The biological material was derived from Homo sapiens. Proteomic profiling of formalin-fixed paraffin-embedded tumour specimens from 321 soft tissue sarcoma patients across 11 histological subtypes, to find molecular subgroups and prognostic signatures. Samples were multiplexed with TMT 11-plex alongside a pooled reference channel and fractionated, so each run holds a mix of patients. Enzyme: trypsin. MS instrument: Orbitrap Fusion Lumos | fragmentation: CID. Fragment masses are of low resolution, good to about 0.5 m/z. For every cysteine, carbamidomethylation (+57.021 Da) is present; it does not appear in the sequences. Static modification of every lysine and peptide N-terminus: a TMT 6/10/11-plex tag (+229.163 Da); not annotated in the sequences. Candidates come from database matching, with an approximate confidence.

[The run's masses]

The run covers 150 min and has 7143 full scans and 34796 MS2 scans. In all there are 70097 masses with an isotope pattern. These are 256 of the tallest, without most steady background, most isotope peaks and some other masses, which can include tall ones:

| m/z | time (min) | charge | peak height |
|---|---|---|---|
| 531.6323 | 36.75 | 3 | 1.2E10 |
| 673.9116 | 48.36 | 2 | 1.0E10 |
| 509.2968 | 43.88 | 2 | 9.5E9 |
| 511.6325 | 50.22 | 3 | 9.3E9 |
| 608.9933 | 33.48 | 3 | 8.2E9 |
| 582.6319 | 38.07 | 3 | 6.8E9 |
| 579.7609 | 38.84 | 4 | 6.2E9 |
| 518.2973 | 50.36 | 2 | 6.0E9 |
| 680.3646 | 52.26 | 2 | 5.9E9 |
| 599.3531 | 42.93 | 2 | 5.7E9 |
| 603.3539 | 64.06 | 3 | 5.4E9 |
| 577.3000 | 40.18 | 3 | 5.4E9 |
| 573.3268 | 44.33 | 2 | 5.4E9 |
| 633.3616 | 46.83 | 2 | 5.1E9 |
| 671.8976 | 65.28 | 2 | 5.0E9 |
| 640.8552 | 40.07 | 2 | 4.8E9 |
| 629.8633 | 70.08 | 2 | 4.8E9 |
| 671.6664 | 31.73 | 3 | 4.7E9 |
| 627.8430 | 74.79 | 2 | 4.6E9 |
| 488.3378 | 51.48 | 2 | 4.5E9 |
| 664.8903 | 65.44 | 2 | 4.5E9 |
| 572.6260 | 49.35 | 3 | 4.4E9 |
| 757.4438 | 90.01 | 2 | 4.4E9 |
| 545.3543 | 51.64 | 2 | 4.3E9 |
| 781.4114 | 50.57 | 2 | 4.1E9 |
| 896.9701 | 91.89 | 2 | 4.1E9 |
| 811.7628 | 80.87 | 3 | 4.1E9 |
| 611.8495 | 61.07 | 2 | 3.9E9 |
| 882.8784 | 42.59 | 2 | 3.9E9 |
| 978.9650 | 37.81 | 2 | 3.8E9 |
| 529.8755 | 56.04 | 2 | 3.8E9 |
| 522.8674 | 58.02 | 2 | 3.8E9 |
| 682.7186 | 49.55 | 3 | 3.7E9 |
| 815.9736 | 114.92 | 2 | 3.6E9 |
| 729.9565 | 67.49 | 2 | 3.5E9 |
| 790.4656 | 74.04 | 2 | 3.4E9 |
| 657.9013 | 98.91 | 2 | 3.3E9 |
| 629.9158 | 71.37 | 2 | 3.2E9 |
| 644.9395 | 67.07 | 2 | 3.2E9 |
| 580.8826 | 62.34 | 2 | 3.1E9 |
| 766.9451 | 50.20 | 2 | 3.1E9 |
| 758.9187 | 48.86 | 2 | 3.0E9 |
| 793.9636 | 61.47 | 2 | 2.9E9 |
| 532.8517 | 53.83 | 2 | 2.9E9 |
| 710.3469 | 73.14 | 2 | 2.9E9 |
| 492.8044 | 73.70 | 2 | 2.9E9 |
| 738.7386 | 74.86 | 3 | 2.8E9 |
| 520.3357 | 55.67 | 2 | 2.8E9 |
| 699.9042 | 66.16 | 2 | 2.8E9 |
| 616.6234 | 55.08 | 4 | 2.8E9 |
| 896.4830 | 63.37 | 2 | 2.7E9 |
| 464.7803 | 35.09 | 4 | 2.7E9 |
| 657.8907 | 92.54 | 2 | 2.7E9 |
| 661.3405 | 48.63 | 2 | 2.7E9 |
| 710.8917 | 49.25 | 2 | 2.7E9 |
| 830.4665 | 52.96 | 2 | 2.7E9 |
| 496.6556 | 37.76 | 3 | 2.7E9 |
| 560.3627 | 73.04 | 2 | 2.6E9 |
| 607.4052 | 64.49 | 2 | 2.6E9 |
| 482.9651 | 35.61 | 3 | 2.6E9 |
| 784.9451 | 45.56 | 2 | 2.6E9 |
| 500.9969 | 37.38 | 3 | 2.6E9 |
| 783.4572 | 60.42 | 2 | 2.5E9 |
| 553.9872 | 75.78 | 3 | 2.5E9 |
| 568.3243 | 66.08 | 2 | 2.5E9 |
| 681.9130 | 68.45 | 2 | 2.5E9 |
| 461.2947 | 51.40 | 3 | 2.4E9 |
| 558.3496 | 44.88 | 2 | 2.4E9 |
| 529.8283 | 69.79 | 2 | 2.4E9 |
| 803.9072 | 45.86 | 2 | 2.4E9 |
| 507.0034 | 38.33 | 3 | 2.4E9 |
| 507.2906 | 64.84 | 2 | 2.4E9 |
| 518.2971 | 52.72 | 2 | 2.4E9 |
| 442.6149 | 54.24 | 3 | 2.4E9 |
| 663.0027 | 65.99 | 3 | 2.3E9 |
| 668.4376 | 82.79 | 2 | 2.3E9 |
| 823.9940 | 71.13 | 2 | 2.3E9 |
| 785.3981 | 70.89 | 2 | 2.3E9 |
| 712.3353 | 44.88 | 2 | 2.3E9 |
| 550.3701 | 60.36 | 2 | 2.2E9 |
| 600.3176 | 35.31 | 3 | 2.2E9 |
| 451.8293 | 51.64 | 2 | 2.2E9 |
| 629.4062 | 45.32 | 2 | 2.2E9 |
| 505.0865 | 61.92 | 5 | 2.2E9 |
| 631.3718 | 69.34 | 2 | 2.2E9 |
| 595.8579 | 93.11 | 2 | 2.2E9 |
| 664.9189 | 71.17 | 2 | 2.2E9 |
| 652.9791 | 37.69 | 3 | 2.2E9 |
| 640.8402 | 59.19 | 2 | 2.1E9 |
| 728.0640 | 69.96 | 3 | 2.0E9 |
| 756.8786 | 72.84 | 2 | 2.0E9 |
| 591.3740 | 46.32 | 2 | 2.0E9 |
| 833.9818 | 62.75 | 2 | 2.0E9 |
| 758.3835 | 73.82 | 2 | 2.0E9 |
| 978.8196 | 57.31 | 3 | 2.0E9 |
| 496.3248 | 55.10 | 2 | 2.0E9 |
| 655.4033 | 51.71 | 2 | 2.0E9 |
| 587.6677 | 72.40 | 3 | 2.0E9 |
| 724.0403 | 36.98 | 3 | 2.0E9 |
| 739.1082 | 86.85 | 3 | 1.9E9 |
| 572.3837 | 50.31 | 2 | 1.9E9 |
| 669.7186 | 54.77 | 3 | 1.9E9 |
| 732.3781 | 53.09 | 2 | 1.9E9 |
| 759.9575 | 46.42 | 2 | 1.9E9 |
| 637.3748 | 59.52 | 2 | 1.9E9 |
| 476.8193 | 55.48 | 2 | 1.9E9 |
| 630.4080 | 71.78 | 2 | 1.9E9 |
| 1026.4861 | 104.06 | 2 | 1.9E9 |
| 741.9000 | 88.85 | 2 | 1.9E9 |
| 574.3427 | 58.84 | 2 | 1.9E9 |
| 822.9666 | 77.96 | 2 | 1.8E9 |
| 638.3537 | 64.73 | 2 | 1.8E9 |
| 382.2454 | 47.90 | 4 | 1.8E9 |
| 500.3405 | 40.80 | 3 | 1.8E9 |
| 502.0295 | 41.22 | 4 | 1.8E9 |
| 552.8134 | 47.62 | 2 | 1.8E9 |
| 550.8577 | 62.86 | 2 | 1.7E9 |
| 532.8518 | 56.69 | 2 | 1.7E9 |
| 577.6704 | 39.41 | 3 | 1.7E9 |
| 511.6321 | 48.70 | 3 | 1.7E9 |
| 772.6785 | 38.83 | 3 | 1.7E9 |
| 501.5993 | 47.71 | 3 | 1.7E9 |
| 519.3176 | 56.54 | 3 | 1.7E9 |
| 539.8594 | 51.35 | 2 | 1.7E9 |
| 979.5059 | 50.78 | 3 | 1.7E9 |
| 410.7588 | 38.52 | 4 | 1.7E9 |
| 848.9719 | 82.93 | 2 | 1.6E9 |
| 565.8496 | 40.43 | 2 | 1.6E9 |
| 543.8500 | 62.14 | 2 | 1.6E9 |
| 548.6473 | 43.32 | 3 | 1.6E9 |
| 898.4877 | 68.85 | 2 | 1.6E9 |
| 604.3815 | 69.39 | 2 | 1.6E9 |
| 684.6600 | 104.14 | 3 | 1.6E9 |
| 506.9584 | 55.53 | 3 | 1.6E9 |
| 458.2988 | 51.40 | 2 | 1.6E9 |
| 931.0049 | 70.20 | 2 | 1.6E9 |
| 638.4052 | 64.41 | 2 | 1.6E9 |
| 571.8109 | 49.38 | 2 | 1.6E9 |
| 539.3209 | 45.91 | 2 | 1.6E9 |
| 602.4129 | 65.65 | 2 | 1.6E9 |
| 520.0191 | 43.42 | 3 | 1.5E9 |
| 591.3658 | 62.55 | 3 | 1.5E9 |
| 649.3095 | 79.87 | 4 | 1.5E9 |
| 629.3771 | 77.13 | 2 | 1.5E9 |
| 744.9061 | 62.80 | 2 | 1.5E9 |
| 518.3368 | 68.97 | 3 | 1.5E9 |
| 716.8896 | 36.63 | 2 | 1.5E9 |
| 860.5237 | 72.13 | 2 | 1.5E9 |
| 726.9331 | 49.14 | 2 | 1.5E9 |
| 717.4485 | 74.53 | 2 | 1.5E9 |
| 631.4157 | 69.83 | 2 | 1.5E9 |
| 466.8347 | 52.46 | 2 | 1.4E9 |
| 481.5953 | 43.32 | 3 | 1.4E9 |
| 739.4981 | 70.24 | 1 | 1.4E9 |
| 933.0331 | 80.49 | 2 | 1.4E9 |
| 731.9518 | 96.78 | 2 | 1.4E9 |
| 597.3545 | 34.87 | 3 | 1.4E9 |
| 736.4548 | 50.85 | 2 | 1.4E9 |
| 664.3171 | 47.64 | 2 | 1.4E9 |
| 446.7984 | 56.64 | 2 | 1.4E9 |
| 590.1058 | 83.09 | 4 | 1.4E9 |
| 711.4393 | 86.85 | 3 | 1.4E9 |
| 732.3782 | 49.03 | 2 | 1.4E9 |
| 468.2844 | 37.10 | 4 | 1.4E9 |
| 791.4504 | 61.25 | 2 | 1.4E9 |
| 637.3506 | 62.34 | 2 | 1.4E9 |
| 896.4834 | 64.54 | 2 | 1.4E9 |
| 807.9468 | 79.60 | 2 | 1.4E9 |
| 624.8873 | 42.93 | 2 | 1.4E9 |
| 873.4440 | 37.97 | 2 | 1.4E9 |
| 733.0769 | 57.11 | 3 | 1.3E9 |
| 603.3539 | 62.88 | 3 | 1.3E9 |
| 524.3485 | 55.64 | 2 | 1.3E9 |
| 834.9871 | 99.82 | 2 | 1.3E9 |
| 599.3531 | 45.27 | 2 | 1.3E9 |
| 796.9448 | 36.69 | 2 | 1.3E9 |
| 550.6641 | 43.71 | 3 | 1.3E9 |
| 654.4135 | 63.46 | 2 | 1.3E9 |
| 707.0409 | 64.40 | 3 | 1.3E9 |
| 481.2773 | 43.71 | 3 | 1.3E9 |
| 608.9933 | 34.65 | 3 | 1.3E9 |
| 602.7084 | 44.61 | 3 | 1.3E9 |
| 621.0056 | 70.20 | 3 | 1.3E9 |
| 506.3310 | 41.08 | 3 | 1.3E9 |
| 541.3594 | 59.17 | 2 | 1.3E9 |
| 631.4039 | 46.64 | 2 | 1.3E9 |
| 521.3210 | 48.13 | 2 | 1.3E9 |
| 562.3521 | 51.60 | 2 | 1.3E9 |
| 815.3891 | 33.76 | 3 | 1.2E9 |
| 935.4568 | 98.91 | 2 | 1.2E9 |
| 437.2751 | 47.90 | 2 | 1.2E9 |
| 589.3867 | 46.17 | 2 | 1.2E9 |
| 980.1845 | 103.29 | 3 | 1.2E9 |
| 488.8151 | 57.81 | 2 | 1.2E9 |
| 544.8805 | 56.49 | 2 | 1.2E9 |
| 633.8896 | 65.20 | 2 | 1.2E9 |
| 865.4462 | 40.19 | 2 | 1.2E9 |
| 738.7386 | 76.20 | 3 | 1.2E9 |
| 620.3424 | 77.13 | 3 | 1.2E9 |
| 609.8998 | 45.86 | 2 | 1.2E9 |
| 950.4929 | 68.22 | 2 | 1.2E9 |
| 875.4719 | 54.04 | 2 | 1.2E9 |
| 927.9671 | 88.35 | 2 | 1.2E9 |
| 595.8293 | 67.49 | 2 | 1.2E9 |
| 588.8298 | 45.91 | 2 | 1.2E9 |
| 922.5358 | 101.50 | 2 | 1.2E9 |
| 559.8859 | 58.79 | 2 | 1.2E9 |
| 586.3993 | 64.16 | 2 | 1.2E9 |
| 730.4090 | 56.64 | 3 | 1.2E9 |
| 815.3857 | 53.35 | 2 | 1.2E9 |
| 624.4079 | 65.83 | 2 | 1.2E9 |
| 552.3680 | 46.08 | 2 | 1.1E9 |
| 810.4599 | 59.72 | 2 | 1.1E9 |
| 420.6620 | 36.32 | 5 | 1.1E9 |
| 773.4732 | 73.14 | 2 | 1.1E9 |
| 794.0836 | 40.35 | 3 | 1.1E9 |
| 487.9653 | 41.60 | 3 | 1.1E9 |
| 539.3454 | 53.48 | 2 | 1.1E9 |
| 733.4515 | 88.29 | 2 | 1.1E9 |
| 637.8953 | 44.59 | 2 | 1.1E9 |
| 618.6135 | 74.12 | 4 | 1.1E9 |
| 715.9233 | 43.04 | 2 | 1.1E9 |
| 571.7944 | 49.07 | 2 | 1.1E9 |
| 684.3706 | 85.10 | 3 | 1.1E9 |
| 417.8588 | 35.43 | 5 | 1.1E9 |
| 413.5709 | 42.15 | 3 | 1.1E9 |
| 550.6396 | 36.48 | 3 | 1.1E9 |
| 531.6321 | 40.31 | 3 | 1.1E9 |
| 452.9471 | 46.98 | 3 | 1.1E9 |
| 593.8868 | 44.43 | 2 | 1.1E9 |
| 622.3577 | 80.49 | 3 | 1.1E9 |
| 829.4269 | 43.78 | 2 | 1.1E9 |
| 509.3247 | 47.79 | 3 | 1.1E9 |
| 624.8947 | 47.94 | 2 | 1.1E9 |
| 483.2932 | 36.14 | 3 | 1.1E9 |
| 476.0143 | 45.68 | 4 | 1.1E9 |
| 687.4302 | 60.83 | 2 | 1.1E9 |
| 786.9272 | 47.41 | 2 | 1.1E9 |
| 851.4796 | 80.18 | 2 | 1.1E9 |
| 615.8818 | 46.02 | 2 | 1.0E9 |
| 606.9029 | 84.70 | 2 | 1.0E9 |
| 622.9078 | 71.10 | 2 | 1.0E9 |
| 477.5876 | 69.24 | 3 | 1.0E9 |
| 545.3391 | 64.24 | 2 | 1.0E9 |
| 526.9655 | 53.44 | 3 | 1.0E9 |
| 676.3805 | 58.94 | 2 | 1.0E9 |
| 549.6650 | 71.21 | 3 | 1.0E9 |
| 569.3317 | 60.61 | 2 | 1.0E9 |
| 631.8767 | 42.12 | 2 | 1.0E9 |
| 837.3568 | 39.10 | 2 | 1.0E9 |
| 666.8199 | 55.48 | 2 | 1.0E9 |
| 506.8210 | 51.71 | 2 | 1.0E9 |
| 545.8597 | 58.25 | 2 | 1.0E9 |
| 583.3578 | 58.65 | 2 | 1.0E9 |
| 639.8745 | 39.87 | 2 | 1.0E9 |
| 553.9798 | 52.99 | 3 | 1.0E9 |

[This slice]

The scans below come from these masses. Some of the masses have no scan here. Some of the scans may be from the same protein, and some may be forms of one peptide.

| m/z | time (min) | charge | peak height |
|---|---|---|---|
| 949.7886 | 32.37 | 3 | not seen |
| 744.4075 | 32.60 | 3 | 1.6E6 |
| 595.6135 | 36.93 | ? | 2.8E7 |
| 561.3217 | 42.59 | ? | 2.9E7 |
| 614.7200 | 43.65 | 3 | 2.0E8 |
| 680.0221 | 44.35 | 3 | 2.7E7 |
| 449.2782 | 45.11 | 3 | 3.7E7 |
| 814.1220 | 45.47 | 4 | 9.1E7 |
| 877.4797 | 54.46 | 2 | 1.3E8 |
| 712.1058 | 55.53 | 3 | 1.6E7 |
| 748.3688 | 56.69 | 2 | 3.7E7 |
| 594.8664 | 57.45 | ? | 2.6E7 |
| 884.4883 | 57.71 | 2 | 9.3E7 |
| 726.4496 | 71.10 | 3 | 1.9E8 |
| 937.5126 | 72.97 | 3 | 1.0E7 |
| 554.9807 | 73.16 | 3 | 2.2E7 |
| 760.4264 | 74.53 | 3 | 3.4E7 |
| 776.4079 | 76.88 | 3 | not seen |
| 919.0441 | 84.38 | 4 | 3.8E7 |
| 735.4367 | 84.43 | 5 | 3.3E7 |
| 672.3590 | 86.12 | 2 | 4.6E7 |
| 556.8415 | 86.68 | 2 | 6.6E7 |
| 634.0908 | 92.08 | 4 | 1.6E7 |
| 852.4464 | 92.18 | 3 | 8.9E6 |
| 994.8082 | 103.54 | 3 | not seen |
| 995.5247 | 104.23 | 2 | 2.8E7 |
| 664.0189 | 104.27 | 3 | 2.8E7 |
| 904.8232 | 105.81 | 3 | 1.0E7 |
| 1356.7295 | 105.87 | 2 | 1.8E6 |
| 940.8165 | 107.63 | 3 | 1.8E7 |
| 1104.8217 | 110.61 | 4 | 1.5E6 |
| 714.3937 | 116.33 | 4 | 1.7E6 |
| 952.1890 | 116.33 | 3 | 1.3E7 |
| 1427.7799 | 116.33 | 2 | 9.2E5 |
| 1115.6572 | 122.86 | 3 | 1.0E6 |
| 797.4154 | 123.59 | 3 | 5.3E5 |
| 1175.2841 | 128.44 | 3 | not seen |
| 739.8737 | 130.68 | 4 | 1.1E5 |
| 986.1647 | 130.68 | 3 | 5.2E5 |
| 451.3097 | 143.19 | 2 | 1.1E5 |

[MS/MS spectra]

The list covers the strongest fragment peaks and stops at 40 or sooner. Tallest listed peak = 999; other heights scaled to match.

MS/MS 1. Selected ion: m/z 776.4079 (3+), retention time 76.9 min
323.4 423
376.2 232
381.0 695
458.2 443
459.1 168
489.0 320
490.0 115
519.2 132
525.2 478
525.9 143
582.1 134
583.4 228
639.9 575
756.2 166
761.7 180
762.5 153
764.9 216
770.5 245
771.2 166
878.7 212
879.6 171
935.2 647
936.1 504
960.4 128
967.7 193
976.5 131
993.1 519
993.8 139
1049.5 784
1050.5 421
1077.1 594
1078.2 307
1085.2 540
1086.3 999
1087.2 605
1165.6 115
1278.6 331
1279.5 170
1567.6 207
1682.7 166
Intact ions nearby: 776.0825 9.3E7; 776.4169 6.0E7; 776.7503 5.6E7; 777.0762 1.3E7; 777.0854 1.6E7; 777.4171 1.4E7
Putative peptide: IDINMSGFN[Deamidated]ETDDLKR
Confidence: moderate
Other possibilities: IDIN[Deamidated]MSGFNETDDLKR, very low
Labelled peaks for the leading candidate: y3 2+ at 323.4, y4 2+ at 381.0, y6 at 976.5, y6 2+ at 489.0, y11 2+ at 756.2, y14 2+ at 935.2, y15 2+ at 993.1, b2 at 458.2, b7 at 960.4, b12 at 1567.6, b13 at 1682.7, b15 2+ at 1077.1, prec-H2O 3+ at 770.5, b2 isotope at 459.1

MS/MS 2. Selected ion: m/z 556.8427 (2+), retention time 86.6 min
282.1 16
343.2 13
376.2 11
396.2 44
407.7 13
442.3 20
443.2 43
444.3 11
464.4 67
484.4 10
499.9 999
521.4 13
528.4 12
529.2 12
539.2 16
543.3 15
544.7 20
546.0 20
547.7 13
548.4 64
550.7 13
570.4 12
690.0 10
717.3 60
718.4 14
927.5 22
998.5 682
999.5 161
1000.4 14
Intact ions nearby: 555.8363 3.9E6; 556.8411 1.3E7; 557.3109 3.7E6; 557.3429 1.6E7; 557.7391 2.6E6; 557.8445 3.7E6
Putative peptide: unidentified

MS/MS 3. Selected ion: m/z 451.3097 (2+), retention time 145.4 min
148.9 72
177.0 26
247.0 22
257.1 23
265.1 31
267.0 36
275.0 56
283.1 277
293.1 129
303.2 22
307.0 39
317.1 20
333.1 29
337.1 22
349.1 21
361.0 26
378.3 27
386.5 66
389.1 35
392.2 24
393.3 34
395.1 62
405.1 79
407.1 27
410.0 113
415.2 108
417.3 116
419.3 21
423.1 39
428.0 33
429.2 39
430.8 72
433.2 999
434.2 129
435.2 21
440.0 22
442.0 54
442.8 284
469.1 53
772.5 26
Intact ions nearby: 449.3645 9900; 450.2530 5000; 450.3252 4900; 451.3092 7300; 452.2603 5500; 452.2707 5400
Putative peptide: unknown

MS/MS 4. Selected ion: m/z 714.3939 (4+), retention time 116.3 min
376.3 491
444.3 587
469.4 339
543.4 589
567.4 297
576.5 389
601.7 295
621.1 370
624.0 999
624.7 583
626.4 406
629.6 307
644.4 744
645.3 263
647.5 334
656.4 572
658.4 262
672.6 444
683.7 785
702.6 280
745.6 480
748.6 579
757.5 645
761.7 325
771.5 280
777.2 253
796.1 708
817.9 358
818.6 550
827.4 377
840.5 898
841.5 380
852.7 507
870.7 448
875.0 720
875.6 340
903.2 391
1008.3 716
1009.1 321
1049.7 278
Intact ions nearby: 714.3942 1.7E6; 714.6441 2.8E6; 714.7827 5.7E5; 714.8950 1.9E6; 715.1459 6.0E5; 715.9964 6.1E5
Putative peptide: IPADVDPLTITSSLSSDGVLTVN[Deamidated]GPR
Confidence: high
Labelled peaks: y4 at 444.3, y5 at 543.4, y6 at 644.4, y7 at 757.5, y12 2+ at 601.7, y13 2+ at 658.4, y15 2+ at 745.6, y16 2+ at 796.1, y17 2+ at 852.7, y18 2+ at 903.2, y20 2+ at 1008.3, b4 at 626.4, b6 at 840.5, b15 2+ at 870.7, b19 2+ at 1049.7, y6 isotope at 645.3, b6 isotope at 841.5

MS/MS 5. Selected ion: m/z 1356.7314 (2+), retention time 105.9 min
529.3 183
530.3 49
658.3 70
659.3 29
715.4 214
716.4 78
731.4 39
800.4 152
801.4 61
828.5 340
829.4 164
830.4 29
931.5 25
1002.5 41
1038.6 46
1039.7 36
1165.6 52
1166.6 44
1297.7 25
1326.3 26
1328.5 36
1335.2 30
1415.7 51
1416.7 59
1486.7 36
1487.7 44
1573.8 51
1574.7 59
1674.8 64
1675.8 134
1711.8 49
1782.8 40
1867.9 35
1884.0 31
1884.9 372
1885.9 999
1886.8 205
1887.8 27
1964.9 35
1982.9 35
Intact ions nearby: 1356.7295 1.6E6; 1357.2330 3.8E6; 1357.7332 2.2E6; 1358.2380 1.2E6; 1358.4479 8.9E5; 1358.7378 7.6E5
Putative peptide: ALDEGIPITSASYYATVTLDQVR
Confidence: very high
Labelled peaks: y6 at 731.4, y7 at 830.4, y8 at 931.5, y9 at 1002.5, y10 at 1165.6, y11 at 1328.5, y12 at 1415.7, y13 at 1486.7, y14 at 1573.8, y15 at 1674.8, y17 at 1884.9, b3 at 529.3, b4 at 658.3, b5 at 715.4, b6 at 828.5, b8 at 1038.6, b11 at 1297.7, y17-NH3 at 1867.9, a6 at 800.4, b3 isotope at 530.3, b4 isotope at 659.3, b5 isotope at 716.4, b6 isotope at 829.4, b8 isotope at 1039.7, y10 isotope at 1166.6, y14 isotope at 1574.7

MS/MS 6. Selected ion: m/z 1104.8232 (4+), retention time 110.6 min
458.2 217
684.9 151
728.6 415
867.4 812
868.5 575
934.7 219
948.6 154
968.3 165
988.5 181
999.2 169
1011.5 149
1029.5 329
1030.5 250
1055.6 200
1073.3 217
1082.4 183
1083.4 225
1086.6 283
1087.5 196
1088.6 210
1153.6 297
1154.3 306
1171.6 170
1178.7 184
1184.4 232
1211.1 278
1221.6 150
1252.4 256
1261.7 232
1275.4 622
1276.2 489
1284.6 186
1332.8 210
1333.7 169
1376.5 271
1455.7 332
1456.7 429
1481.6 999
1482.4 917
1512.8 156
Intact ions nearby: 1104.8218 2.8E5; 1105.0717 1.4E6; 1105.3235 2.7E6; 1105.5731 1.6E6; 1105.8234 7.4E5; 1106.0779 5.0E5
Putative peptide: YTLSYTAGPQGSPLSDPDVQITGN[Deamidated]NIMLVASQPALQGPER
Confidence: very low
Other possibilities: YTLSYTAGPQGSPLSDPDVQITGNN[Deamidated]IMLVASQPALQGPER, very low; YTLSYTAGPQGSPLSDPDVQ[Deamidated]ITGNNIMLVASQPALQGPER, very low
Labelled peaks for the leading candidate: y4 at 458.2, y8 at 867.4, y11 at 1153.6, y18 2+ at 948.6, y19 2+ at 999.2, y20 2+ at 1055.6, y24 2+ at 1275.4, y25 2+ at 1332.8, y26 2+ at 1376.5, y28 2+ at 1481.6, b7 at 1029.5, b8 at 1086.6, b11 2+ at 684.9, b12 at 1455.7, b12 2+ at 728.6, b20 2+ at 1154.3, b7-H2O at 1011.5, b22-H2O 2+ at 1252.4, y8 isotope at 868.5, b7 isotope at 1030.5, b8 isotope at 1087.5

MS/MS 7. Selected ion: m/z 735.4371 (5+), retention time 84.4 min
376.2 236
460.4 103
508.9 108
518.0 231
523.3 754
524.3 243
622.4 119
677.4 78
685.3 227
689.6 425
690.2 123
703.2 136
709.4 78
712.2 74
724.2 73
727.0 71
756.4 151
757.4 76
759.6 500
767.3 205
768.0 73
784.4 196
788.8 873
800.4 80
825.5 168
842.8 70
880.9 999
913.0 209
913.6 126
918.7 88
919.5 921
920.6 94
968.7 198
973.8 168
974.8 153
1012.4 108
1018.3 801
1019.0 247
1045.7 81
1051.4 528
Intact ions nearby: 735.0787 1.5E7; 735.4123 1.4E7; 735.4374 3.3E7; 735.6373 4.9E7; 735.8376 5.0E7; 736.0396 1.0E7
Putative peptide: LVNSLYPDGSKPVKVPE[Methyl]NPPSMVFK
Confidence: very low
Other possibilities: LVNSLYPD[Methyl]GSKPVKVPENPPSMVFK, very low
Labelled peaks for the leading candidate: y1 at 376.2, y2 at 523.3, y3 at 622.4, y7 2+ at 518.0, y15 3+ at 800.4, b5 at 756.4, b6 at 919.5, b22 3+ at 1018.3, b6 2+ or y6-H2O 2+ at 460.4, b7 2+ or y7-H2O 2+ at 508.9, b19 3+ or y19-H2O 3+ at 913.0, y2 isotope at 524.3, b5 isotope at 757.4, b6 isotope at 920.6

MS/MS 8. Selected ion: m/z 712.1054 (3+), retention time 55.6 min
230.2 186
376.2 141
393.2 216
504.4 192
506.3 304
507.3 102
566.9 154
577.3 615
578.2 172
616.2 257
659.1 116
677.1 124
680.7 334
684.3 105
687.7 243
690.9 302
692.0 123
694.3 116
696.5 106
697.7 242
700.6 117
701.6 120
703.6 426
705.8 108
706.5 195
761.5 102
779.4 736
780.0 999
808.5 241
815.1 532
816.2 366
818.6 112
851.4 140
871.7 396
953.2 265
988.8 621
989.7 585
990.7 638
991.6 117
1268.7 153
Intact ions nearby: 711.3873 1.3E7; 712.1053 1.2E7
Putative peptide: YLAPSGPSGTLKAGK
Confidence: very high
Labelled peaks: y1 at 376.2, y3 at 504.4, y7 2+ at 566.9, y9 2+ at 659.1, y10 2+ at 687.7, y12 2+ at 779.4, y13 2+ at 815.1, y14 2+ at 871.7, b1 at 393.2, b2 at 506.3, b3 at 577.3, b5 at 761.5, b6 at 818.6, b13 2+ at 851.4, prec-H2O 3+ at 706.5, b2 isotope at 507.3, b3 isotope at 578.2

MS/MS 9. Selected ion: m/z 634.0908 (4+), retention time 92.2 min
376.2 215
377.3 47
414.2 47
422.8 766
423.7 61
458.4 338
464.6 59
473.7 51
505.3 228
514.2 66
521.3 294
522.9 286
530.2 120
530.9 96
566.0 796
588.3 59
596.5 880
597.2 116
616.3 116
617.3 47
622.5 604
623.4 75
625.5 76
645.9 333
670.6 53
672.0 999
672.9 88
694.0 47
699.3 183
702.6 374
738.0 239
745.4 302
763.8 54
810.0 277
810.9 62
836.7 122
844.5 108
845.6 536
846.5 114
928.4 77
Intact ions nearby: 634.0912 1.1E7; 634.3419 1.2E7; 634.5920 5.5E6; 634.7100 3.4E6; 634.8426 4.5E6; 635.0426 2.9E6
Putative peptide: AEDNADTLALVFEAPNQEK
Confidence: very high
Labelled peaks: y1 at 376.2, y2 at 505.3, y5 at 844.5, y5 2+ at 422.8, y6 2+ at 458.4, y7 2+ at 522.9, y8 2+ at 596.5, y9 2+ at 645.9, y10 2+ at 702.6, y11 2+ at 738.0, b9 2+ at 566.0, b10 2+ at 622.5, b11 2+ at 672.0, b12 2+ at 745.4, b13 2+ at 810.0, y3-NH3 at 616.3, b7-H2O at 928.4, y1 isotope at 377.3, y3-NH3 isotope at 617.3

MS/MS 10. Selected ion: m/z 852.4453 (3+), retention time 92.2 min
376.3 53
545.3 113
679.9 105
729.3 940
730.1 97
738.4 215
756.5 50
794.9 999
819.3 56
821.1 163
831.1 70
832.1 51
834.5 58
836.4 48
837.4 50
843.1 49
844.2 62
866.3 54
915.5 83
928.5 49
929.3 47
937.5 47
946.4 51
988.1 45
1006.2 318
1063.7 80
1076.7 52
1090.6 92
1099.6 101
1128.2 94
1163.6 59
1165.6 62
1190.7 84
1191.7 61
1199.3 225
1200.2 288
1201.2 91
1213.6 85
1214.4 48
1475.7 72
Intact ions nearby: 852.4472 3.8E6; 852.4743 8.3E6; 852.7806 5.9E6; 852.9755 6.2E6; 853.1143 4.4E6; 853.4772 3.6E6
Compared with scan 9, the neutral mass is about 21.98 Da heavier. Shared peaks include scan 9's y1 and y5. Shifted by that mass, divided by the ion's charge: scan 9's b13 2+ to 821.1.
Putative peptide: AEDNADTLALVFEAPNQEK plus a sodium ion in place of a proton (+21.982 Da), site not determined
Confidence: high
Labelled peaks: y1 at 376.3, y5 at 844.2, y6 at 915.5, y8 at 1213.6, y16 2+ at 1006.2, y17 2+ at 1063.7, y18 2+ at 1128.2, b3 at 545.3, b7 at 946.4, b13 2+ at 821.1, b18 2+ at 1090.6, y4-H2O at 729.3, b7-H2O at 928.5, y4-H2O isotope at 730.1, y8 isotope at 1214.4

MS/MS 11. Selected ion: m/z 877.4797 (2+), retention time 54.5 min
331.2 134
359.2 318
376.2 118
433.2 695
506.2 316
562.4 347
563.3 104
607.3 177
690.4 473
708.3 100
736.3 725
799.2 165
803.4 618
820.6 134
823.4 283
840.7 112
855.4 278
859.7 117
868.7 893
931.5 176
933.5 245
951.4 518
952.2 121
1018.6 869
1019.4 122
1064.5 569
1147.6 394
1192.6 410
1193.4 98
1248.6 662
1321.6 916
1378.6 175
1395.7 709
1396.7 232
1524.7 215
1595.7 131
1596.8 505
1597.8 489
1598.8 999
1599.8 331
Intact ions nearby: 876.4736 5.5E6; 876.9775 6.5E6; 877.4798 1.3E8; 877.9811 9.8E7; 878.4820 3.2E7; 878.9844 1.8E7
Putative peptide: EFTESQLQEGK
Confidence: very high
Labelled peaks: y1 at 376.2, y2 at 433.2, y3 at 562.4, y4 at 690.4, y5 at 803.4, y6 at 931.5, y7 at 1018.6, y8 at 1147.6, y9 at 1248.6, y10 at 1395.7, b1 at 359.2, b2 at 506.2, b3 at 607.3, b4 at 736.3, b5 at 823.4, b6 at 951.4, b7 at 1064.5, b8 at 1192.6, b9 at 1321.6, b10 at 1378.6, b6-H2O at 933.5, a1 at 331.2, a4 at 708.3, prec-H2O 2+ at 868.7, y3 isotope at 563.3, b6 isotope at 952.2, y7 isotope at 1019.4, b8 isotope at 1193.4, y10 isotope at 1396.7

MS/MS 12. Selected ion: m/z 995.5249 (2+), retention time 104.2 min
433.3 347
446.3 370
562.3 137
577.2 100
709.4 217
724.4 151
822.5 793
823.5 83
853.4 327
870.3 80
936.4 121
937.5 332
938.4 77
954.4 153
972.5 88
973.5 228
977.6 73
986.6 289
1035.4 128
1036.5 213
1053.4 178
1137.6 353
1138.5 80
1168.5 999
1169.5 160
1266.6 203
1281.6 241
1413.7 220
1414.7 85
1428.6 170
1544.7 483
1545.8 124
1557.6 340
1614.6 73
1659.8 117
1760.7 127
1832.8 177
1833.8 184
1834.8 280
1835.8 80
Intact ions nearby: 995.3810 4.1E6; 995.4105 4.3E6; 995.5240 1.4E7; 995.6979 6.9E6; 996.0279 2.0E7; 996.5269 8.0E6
Putative peptide: TDMFQ[Deamidated]TVDLFEGK
Confidence: very high
Labelled peaks: y2 at 433.3, y3 at 562.3, y4 at 709.4, y5 at 822.5, y6 at 937.5, y8 at 1137.6, y9 at 1266.6, y10 at 1413.7, y11 at 1544.7, y12 at 1659.8, b2 at 446.3, b3 at 577.2, b4 at 724.4, b5 at 853.4, b6 at 954.4, b7 at 1053.4, b8 at 1168.5, b9 at 1281.6, b10 at 1428.6, b11 at 1557.6, b12 at 1614.6, b6-H2O at 936.4, b7-H2O at 1035.4, y7 or b7-NH3 at 1036.5, prec-H2O 2+ at 986.6, y5 isotope at 823.5, y6 isotope at 938.4, y8 isotope at 1138.5, b8 isotope at 1169.5, y10 isotope at 1414.7, y11 isotope at 1545.8

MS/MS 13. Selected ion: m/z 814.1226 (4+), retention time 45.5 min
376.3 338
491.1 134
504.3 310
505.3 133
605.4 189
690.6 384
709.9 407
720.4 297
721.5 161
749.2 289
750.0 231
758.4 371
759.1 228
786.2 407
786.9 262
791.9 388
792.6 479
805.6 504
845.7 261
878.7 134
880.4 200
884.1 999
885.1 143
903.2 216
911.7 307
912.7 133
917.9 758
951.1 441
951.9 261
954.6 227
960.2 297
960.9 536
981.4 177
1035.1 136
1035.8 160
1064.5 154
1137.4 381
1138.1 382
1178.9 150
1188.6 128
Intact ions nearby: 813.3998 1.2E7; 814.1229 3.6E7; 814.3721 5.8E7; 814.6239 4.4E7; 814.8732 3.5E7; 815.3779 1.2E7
Putative peptide: TQAVCCEDHIHCCPAGFTCDTQK
Confidence: high
Labelled peaks: y1 at 376.3, y2 at 504.3, y3 at 605.4, y4 at 720.4, y5 at 880.4, y6 at 981.4, y6 2+ at 491.1, b13 2+ at 951.1, b15 2+ at 1035.1, b15 3+ at 690.6, b17 2+ at 1137.4, b17 3+ at 758.4, b22 3+ at 960.2, b18-NH3 2+ or b18-H2O 2+ at 1178.9, y2 isotope at 505.3, y4 isotope at 721.5

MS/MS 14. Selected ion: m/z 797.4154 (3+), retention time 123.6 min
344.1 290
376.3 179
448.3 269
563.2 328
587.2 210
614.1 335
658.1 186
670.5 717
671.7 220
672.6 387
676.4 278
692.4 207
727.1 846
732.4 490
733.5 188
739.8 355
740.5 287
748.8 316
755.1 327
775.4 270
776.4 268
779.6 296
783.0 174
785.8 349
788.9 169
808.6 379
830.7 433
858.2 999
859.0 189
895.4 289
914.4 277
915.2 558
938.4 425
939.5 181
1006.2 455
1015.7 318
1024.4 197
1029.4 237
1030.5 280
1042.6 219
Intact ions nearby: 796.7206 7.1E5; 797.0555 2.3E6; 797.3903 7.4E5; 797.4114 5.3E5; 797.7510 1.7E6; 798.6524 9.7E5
Putative peptide: NYFENTDILIYVIDSADR
Confidence: high
Labelled peaks: y4 at 448.3, y5 at 563.2, y6 at 676.4, y7 at 775.4, y8 at 938.4, y17 2+ at 1024.4, b9 2+ at 670.5, b10 2+ at 727.1, b11 2+ at 808.6, b12 2+ at 858.2, b13 2+ at 914.4, b15 2+ at 1015.7, b1 or y3-NH3 at 344.1, y8 isotope at 939.5

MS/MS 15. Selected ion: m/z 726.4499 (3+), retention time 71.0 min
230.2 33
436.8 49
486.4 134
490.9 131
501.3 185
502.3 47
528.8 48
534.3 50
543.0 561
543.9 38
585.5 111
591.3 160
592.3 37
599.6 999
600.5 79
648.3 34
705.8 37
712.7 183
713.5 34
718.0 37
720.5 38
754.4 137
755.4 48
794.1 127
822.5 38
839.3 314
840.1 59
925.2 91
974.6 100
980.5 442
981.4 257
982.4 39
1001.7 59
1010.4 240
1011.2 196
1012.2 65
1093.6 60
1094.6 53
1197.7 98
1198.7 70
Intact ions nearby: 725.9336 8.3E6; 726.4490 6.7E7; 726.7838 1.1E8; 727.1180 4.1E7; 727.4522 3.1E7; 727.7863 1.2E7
Putative peptide: unidentified

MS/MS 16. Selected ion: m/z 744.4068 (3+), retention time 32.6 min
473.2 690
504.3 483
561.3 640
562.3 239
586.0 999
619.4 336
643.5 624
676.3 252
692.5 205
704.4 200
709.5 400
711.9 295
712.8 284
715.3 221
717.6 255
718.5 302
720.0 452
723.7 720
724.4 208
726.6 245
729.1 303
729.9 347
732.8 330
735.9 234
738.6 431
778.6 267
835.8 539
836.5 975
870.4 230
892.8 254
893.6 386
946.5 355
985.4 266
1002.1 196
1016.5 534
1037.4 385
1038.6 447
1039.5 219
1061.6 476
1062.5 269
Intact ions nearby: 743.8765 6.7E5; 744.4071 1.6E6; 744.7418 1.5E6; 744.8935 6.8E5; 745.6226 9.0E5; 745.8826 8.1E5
Putative peptide: SGNLTEDDKHN[Deamidated]NAK
Confidence: low
Labelled peaks: y3 at 561.3, y4 at 676.3, y6 2+ at 586.0, y7 2+ at 643.5, b7 at 946.5, b8 at 1061.6, b10 2+ at 778.6, b11 2+ at 835.8, prec-H2O 3+ at 738.6, y3 isotope at 562.3, b8 isotope at 1062.5

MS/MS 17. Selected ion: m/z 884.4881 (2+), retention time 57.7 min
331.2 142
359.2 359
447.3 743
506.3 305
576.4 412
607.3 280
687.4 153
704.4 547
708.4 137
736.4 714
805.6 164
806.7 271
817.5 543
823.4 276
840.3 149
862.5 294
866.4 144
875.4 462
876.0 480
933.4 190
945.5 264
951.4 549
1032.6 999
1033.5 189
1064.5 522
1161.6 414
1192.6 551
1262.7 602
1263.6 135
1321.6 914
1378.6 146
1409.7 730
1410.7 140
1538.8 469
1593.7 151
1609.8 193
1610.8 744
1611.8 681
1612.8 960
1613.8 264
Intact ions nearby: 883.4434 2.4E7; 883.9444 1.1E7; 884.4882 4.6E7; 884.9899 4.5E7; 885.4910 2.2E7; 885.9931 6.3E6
Putative peptide: unknown

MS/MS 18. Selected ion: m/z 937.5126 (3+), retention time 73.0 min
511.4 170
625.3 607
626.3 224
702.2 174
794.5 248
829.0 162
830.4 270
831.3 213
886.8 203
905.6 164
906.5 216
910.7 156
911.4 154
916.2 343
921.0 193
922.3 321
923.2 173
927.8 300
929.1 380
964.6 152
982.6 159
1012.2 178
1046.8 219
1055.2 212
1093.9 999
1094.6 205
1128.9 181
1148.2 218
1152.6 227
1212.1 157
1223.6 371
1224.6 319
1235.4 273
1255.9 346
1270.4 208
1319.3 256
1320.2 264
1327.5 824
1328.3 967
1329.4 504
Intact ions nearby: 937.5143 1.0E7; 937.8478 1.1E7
Putative peptide: ASQSVSSYLAWYQQKPGQAPR
Confidence: very high
Labelled peaks: y6 at 625.3, y7 at 982.6, y11 2+ at 794.5, y12 2+ at 830.4, y13 2+ at 886.8, y16 2+ at 1055.2, y18 2+ at 1148.2, y19 2+ at 1212.1, y20 2+ at 1255.9, b5 at 702.2, b9 at 1152.6, b10 at 1223.6, b15 2+ at 1093.9, b19 2+ at 1270.4, y7-H2O at 964.6, y6 isotope at 626.3, b10 isotope at 1224.6

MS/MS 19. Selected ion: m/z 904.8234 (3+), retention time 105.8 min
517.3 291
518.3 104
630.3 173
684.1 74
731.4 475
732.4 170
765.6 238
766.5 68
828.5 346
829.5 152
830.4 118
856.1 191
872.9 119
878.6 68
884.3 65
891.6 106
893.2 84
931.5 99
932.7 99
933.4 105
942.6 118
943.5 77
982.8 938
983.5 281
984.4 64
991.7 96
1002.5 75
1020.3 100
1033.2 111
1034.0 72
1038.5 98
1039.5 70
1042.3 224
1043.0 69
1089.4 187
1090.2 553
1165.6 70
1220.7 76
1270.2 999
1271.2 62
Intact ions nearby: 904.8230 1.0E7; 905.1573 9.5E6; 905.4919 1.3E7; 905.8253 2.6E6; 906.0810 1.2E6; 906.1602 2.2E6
Same neutral mass as scan 5, at another charge and at about the same time. Recurring here: that scan's b6, b8, y6, y7, y8, y9 and y10.
Putative peptide: ALDEGIPITSASYYATVTLDQVR
Confidence: high
Labelled peaks: y4 at 517.3, y5 at 630.3, y6 at 731.4, y7 at 830.4, y8 at 931.5, y9 at 1002.5, y10 at 1165.6, b6 at 828.5, b8 at 1038.5, b14 2+ at 856.1, b15 2+ at 891.6, b17 2+ at 991.7, b18 2+ at 1042.3, b22 2+ at 1270.2, b13-H2O 2+ at 765.6, b17-H2O 2+ at 982.8, b18-H2O 2+ at 1033.2, y4 isotope at 518.3, y6 isotope at 732.4, b6 isotope at 829.5, b8 isotope at 1039.5

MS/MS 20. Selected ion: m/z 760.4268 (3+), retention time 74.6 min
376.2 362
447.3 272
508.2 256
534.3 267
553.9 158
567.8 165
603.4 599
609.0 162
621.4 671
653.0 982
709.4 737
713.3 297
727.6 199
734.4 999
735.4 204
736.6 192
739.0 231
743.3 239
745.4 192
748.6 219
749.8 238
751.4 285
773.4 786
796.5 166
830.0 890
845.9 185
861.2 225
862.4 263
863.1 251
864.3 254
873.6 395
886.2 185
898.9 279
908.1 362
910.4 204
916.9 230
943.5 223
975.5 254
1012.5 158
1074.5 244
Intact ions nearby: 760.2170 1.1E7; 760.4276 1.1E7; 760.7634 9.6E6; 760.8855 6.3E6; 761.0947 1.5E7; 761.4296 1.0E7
Putative peptide: TYGLMDSHAVLQISSAK
Confidence: very high
Labelled peaks: y1 at 376.2, y2 at 447.3, y3 at 534.3, y4 at 621.4, y5 at 734.4, y6 at 862.4, y8 at 1074.5, y12 2+ at 743.3, b6 at 910.4, b8 2+ at 567.8, b9 2+ at 603.4, b10 2+ at 653.0, b11 2+ at 709.4, b12 2+ at 773.4, b13 2+ at 830.0, b14 2+ at 873.6, b15 2+ at 916.9, b15-H2O 2+ at 908.1, b16-H2O 2+ at 943.5, y7 or y16 2+ at 975.5, y5 isotope at 735.4

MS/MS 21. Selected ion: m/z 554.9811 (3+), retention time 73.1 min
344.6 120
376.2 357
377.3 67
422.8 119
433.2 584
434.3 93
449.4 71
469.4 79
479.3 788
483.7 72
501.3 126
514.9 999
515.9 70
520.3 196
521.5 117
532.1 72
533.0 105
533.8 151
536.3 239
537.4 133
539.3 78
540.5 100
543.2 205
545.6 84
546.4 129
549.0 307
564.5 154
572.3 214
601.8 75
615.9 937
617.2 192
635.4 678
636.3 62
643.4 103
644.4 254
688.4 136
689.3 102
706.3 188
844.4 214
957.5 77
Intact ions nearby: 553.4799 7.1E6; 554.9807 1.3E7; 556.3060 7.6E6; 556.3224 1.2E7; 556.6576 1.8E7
Putative peptide: GTIPDMIADSGK
Confidence: very high
Labelled peaks: y1 at 376.2, y2 at 433.2, y3 at 520.3, y4 at 635.4, y5 at 706.3, b3 at 501.3, b6 at 844.4, b6 2+ at 422.8, b7 at 957.5, b7 2+ at 479.3, b8 2+ at 514.9, b9 2+ at 572.3, b10 2+ at 615.9, b11 2+ at 644.4, y4-H2O at 617.2, prec-H2O 3+ at 549.0, y1 isotope at 377.3, y2 isotope at 434.3, y4 isotope at 636.3

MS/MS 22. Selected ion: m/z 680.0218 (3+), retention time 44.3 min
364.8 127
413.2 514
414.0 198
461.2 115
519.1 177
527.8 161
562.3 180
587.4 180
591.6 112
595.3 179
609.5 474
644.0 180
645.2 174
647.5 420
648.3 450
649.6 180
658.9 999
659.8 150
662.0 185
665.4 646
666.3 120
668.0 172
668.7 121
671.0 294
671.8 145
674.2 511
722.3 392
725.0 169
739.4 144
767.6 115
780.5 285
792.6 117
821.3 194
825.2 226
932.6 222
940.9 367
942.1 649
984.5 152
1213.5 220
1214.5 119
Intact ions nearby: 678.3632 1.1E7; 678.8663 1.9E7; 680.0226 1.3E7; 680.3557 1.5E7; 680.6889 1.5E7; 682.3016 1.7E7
Putative peptide: VRPQDAGTYVCTATNR
Confidence: high
Labelled peaks: y4 at 461.2, y5 at 562.3, y6 at 722.3, y7 at 821.3, y8 at 984.5, y11 at 1213.5, b5 2+ at 413.2, b8 2+ at 527.8, b9 2+ at 609.5, b10 2+ at 658.9, b13 2+ at 825.2, b15 2+ at 932.6, b12-H2O 2+ at 780.5, prec-H2O 3+ at 674.2, y11 isotope at 1214.5

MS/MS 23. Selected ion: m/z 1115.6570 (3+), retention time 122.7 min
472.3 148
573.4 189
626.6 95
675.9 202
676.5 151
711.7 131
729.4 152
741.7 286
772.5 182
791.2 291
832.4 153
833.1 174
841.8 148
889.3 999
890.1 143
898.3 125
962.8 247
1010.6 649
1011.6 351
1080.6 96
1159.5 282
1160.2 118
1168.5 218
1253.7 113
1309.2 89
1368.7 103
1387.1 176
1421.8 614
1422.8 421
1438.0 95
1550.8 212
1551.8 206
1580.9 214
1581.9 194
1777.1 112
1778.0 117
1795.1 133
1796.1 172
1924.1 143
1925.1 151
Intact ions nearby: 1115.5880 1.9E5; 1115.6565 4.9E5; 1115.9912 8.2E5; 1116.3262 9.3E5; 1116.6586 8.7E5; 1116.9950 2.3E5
Putative peptide: VLGSSVPLEASVLVTIEPAGSVPALGVTPTVR
Confidence: high
Labelled peaks: y4 at 472.3, y5 at 573.4, y7 at 729.4, y10 at 1010.6, y13 at 1253.7, y15 at 1421.8, y15 2+ at 711.7, y16 at 1550.8, y17 2+ at 832.4, b6 at 772.5, b12 at 1368.7, b13 2+ at 741.7, b14 at 1580.9, b14 2+ at 791.2, b16 at 1795.1, b16 2+ at 898.3, b17 at 1924.1, b17 2+ at 962.8, b22 2+ at 1168.5, b25 2+ at 1309.2, b27 2+ at 1387.1, b16-H2O at 1777.1, b16-H2O 2+ at 889.3, y10 isotope at 1011.6, y15 isotope at 1422.8, y16 isotope at 1551.8, b14 isotope at 1581.9, b16-H2O isotope at 1778.0, b16 isotope at 1796.1, b17 isotope at 1925.1

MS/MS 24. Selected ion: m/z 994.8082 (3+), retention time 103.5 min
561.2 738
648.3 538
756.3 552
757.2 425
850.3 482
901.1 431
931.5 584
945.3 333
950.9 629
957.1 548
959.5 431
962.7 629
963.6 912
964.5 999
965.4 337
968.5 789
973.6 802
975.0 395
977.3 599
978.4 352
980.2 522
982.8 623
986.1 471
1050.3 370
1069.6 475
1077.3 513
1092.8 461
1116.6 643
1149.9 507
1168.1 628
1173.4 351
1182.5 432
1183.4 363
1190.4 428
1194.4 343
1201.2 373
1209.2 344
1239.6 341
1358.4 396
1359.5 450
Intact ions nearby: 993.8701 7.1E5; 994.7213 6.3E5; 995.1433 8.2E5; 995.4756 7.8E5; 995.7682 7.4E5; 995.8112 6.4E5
Putative peptide: LDLTYSFLGSQGIGQCYDSSPCER
Confidence: high
Labelled peaks: y4 at 561.2, y5 at 648.3, y7 at 850.3, y9 at 1173.4, y11 at 1358.4, y16 2+ at 901.1, b7 at 1069.6, b9 at 1239.6, b12 2+ at 756.3, b19 2+ at 1168.1

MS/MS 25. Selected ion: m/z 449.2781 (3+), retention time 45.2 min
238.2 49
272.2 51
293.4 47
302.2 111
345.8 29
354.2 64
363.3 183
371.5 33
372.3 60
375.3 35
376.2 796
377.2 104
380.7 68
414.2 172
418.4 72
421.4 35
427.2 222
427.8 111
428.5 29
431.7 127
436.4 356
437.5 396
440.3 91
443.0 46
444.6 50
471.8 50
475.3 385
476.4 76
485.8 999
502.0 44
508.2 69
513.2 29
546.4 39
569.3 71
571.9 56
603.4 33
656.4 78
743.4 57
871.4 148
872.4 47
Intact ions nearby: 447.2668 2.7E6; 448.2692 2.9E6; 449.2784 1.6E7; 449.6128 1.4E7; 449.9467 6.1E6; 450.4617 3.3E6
Putative peptide: TDPVTGAVK
Confidence: high
Labelled peaks: y1 at 376.2, y2 at 475.3, y2 2+ at 238.2, y3 at 546.4, y4 at 603.4, y4 2+ at 302.2, b5 at 743.4, b5 2+ at 372.3, b7 at 871.4, b7 2+ at 436.4, b8 2+ at 485.8, b5-H2O 2+ at 363.3, b7-H2O 2+ at 427.2, y1 isotope at 377.2, y2 isotope at 476.4, b7 isotope at 872.4

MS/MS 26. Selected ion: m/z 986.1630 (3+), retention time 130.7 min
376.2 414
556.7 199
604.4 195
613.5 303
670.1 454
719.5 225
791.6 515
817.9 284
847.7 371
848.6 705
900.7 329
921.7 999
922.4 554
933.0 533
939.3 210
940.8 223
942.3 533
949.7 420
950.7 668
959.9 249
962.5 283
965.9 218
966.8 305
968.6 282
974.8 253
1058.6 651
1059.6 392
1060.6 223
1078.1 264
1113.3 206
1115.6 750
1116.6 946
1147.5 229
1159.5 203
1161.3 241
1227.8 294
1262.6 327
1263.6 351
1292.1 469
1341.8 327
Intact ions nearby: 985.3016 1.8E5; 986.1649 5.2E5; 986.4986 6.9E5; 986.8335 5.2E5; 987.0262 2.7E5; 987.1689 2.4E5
Putative peptide: ASSDCCMALLQDIFGPLEEDVK
Confidence: high
Labelled peaks: y1 at 376.2, y4 at 719.5, y7 at 1058.6, y8 at 1115.6, y9 at 1262.6, b8 2+ at 556.7, b12 2+ at 791.6, b13 2+ at 847.7, b14 2+ at 921.7, b15-H2O 2+ at 940.8, b15 2+ or y15-H2O 2+ at 949.7, y7 isotope at 1059.6

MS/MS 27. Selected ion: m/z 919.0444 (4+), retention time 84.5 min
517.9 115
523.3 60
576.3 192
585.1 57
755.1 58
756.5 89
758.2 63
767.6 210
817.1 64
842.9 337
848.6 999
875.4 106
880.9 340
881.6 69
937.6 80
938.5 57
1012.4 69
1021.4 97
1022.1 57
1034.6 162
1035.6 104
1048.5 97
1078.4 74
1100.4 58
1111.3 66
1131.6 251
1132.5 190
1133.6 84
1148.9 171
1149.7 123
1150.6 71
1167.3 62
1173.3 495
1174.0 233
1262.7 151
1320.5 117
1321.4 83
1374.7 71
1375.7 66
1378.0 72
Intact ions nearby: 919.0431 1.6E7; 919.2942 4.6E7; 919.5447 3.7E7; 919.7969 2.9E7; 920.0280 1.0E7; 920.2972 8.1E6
Putative peptide: unassigned

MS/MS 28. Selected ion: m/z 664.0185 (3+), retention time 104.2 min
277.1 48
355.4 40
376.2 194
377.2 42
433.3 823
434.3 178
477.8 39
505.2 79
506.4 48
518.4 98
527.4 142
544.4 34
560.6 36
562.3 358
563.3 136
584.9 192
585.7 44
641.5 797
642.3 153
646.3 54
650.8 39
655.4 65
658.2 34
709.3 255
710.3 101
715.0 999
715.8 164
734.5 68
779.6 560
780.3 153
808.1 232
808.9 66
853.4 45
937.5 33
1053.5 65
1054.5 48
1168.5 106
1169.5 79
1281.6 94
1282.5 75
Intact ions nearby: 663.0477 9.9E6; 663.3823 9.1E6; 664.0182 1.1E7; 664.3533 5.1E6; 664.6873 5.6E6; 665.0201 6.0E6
The same neutral mass as scan 12, at another charge and at about the same time. Recurring here: that scan's b5, b7, b8, b9, y2, y3, y4 and y6.
Putative peptide: TDMFQ[Deamidated]TVDLFEGK
Confidence: high
Labelled peaks: y1 at 376.2, y2 at 433.3, y3 at 562.3, y4 at 709.3, y4 2+ at 355.4, y6 at 937.5, b5 at 853.4, b6 2+ at 477.8, b7 at 1053.5, b7 2+ at 527.4, b8 at 1168.5, b8 2+ at 584.9, b9 at 1281.6, b9 2+ at 641.5, b10 2+ at 715.0, b11 2+ at 779.6, b12 2+ at 808.1, y3-H2O at 544.4, b7-H2O 2+ at 518.4, prec-H2O 3+ at 658.2, y1 isotope at 377.2, y2 isotope at 434.3, y3 isotope at 563.3, y4 isotope at 710.3, b7 isotope at 1054.5, b8 isotope at 1169.5, b9 isotope at 1282.5

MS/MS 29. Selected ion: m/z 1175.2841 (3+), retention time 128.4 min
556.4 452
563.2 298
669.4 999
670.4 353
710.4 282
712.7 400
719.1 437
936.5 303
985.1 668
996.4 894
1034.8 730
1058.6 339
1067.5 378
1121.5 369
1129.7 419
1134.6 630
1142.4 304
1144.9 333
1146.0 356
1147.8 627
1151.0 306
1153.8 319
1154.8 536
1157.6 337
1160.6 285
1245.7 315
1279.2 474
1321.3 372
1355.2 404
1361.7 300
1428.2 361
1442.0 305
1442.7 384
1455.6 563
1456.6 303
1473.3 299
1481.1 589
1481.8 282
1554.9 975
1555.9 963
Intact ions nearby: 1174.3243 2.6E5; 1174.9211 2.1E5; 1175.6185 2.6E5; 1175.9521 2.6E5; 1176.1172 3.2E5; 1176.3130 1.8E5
Putative peptide: NLVLPGIGSFTIIDGNQVSGEDAGN[Deamidated]NFFLQR at M+1
Confidence: high
Labelled peaks: y4 at 563.2, y5 at 710.4, y8 at 996.4, y9 at 1067.5, y13 at 1455.6, b3 at 556.4, b4 at 669.4, b7 at 936.5, b12 at 1442.0, b13 at 1554.9, b18 2+ at 1034.8, b27 2+ at 1481.1, y18 2+ or b17 2+ at 985.1, b4 isotope at 670.4, y13 isotope at 1456.6, b13 isotope at 1555.9

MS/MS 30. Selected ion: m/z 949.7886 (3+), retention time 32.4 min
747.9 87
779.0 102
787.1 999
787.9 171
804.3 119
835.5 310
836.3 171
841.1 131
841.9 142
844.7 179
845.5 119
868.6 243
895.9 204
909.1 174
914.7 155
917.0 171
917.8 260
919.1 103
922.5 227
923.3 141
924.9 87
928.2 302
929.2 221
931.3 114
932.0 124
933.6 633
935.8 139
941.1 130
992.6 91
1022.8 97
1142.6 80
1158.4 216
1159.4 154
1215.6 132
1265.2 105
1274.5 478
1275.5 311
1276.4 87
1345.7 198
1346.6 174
Putative peptide: unidentified

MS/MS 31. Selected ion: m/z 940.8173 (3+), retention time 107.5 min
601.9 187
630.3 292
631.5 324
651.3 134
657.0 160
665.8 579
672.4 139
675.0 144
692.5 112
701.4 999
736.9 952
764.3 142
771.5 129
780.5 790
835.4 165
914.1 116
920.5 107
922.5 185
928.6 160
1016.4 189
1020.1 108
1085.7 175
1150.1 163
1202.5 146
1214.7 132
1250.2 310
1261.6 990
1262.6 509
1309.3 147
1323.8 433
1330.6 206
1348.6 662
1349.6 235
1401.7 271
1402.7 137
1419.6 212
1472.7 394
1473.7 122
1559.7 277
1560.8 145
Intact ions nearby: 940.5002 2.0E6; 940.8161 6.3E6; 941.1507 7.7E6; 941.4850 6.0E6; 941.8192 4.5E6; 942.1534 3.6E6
Putative peptide: LSLESEGAGEGAAASPELSALEEAFR
Confidence: high
Labelled peaks: y5 at 651.3, y6 at 764.3, y7 at 835.4, y8 at 922.5, y11 at 1261.6, y11 2+ at 631.5, y12 at 1348.6, y12 2+ at 675.0, y13 at 1419.6, b4 at 672.4, b8 at 1016.4, b10 at 1202.5, b10 2+ at 601.9, b11 2+ at 630.3, b12 at 1330.6, b12 2+ at 665.8, b13 at 1401.7, b13 2+ at 701.4, b14 at 1472.7, b14 2+ at 736.9, b15 at 1559.7, b15 2+ at 780.5, b21 2+ at 1085.7, b22 2+ at 1150.1, b23 2+ at 1214.7, b24 2+ at 1250.2, b25 2+ at 1323.8, b13-H2O 2+ at 692.5, b15-H2O 2+ at 771.5, b20-H2O 2+ at 1020.1, y11 isotope at 1262.6, y12 isotope at 1349.6, b13 isotope at 1402.7, b14 isotope at 1473.7, b15 isotope at 1560.8

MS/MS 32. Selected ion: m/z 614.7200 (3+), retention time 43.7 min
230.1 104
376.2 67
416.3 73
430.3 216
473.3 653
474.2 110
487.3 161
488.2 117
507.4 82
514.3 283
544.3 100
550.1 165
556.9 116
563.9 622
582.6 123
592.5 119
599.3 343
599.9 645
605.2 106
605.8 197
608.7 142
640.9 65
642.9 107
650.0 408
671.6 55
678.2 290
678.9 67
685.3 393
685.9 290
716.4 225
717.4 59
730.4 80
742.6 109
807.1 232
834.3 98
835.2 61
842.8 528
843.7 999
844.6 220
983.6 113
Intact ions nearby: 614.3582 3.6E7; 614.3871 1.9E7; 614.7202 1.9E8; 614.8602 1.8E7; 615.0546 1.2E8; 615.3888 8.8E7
Putative peptide: EE[Methyl]KPAVTAAPK
Confidence: moderate
Other possibilities: E[Methyl]EKPAVTAAPK, very low
Labelled peaks for the leading candidate: y1 at 376.2, y2 at 473.3, y3 at 544.3, y5 at 716.4, y8 at 983.6, y10 2+ at 742.6, b3 2+ at 430.3, b5 2+ at 514.3, b6 2+ at 563.9, b8 2+ at 650.0, b9 2+ at 685.3, b8-H2O 2+ at 640.9, prec-H2O 3+ at 608.7, y5 isotope at 717.4

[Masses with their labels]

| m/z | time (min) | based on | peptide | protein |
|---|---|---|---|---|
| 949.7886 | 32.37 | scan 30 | no label | - |
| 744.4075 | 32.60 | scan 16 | SGNLTEDDKHN[Deamidated]NAK (uncertain) | PLS3, if the peptide is right |
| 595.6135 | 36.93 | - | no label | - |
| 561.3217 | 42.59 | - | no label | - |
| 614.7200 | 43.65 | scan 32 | EE[Methyl]KPAVTAAPK (site uncertain) | CRYAB |
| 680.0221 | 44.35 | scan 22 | VRPQDAGTYVCTATNR | HSPG2 |
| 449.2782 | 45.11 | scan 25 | TDPVTGAVK | NALCN |
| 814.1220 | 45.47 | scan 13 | TQAVCCEDHIHCCPAGFTCDTQK | GRN |
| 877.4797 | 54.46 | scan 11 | EFTESQLQEGK | TAGLN |
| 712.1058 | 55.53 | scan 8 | YLAPSGPSGTLKAGK | FSCN1 |
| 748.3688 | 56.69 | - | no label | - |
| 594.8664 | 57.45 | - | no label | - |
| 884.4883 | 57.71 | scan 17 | no label | - |
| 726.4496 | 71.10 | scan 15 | no label | - |
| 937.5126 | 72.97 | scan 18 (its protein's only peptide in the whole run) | ASQSVSSYLAWYQQKPGQAPR | IGKV3D-11 (or a close relative) (rests on one peptide) |
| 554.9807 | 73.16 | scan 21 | GTIPDMIADSGK | NAE1 |
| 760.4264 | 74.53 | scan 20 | TYGLMDSHAVLQISSAK | HSPG2 |
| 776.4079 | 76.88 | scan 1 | IDINMSGFN[Deamidated]ETDDLKR (site uncertain) | PLS3 |
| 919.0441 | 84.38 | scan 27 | no label | - |
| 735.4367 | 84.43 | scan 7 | LVNSLYPDGSKPVKVPE[Methyl]NPPSMVFK (only a guess) | TAGLN, if the peptide is right |
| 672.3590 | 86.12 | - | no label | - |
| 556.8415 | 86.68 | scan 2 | no label | - |
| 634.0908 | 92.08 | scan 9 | AEDNADTLALVFEAPNQEK | PCNA |
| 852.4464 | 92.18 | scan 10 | AEDNADTLALVFEAPNQEK with a sodium ion in place of a proton (+21.982 Da); the site is not settled | PCNA |
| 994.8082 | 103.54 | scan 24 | LDLTYSFLGSQGIGQCYDSSPCER | HSPG2 |
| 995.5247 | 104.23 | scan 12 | TDMFQ[Deamidated]TVDLFEGK | TAGLN |
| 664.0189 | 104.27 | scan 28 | TDMFQ[Deamidated]TVDLFEGK | TAGLN |
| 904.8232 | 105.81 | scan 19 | ALDEGIPITSASYYATVTLDQVR | QNG1 |
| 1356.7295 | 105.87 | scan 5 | ALDEGIPITSASYYATVTLDQVR | QNG1 |
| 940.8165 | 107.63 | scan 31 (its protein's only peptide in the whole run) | LSLESEGAGEGAAASPELSALEEAFR | TPPP (rests on one peptide) |
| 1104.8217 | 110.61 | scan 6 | YTLSYTAGPQGSPLSDPDVQITGN[Deamidated]NIMLVASQPALQGPER (only a guess) | HSPG2, if the peptide is right |
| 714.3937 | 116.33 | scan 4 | IPADVDPLTITSSLSSDGVLTVN[Deamidated]GPR | CRYAB |
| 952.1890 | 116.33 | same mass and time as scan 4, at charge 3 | IPADVDPLTITSSLSSDGVLTVN[Deamidated]GPR | CRYAB |
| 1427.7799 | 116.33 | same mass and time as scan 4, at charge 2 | IPADVDPLTITSSLSSDGVLTVN[Deamidated]GPR | CRYAB |
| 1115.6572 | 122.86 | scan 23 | VLGSSVPLEASVLVTIEPAGSVPALGVTPTVR | HSPG2 |
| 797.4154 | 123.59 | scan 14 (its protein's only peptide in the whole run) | NYFENTDILIYVIDSADR | ARL3 (rests on one peptide) |
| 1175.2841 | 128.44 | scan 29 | NLVLPGIGSFTIIDGNQVSGEDAGN[Deamidated]NFFLQR at M+1 | NAE1 |
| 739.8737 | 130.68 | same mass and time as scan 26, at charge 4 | ASSDCCMALLQDIFGPLEEDVK | GBP2 |
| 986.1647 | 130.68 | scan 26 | ASSDCCMALLQDIFGPLEEDVK | GBP2 |
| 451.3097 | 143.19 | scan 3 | no label | - |

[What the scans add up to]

- Scans 4 and 32: 2 peptides of Alpha-crystallin B chain (CRYAB, P02511). These scans cover residues 124-149 and 164-174 of its 175 residues.
- Scans 11, 12 and 28: 2 peptides of Transgelin (TAGLN, Q01995). These scans cover residues 109-121 and 162-172 of its 201 residues. Scan 7 may belong here too.
- Scans 20, 22, 23 and 24: 4 peptides of Basement membrane-specific heparan sulfate proteoglycan core protein (HSPG2, P98160). These scans cover residues 2409-2440, 3160-3176, 3631-3646 and 4087-4110 of its 4391 residues. Scan 6 may belong here too.
- Scans 21 and 29: 2 peptides of NEDD8-activating enzyme E1 regulatory subunit (NAE1, Q13564). These scans cover residues 48-78 and 327-338 of its 534 residues.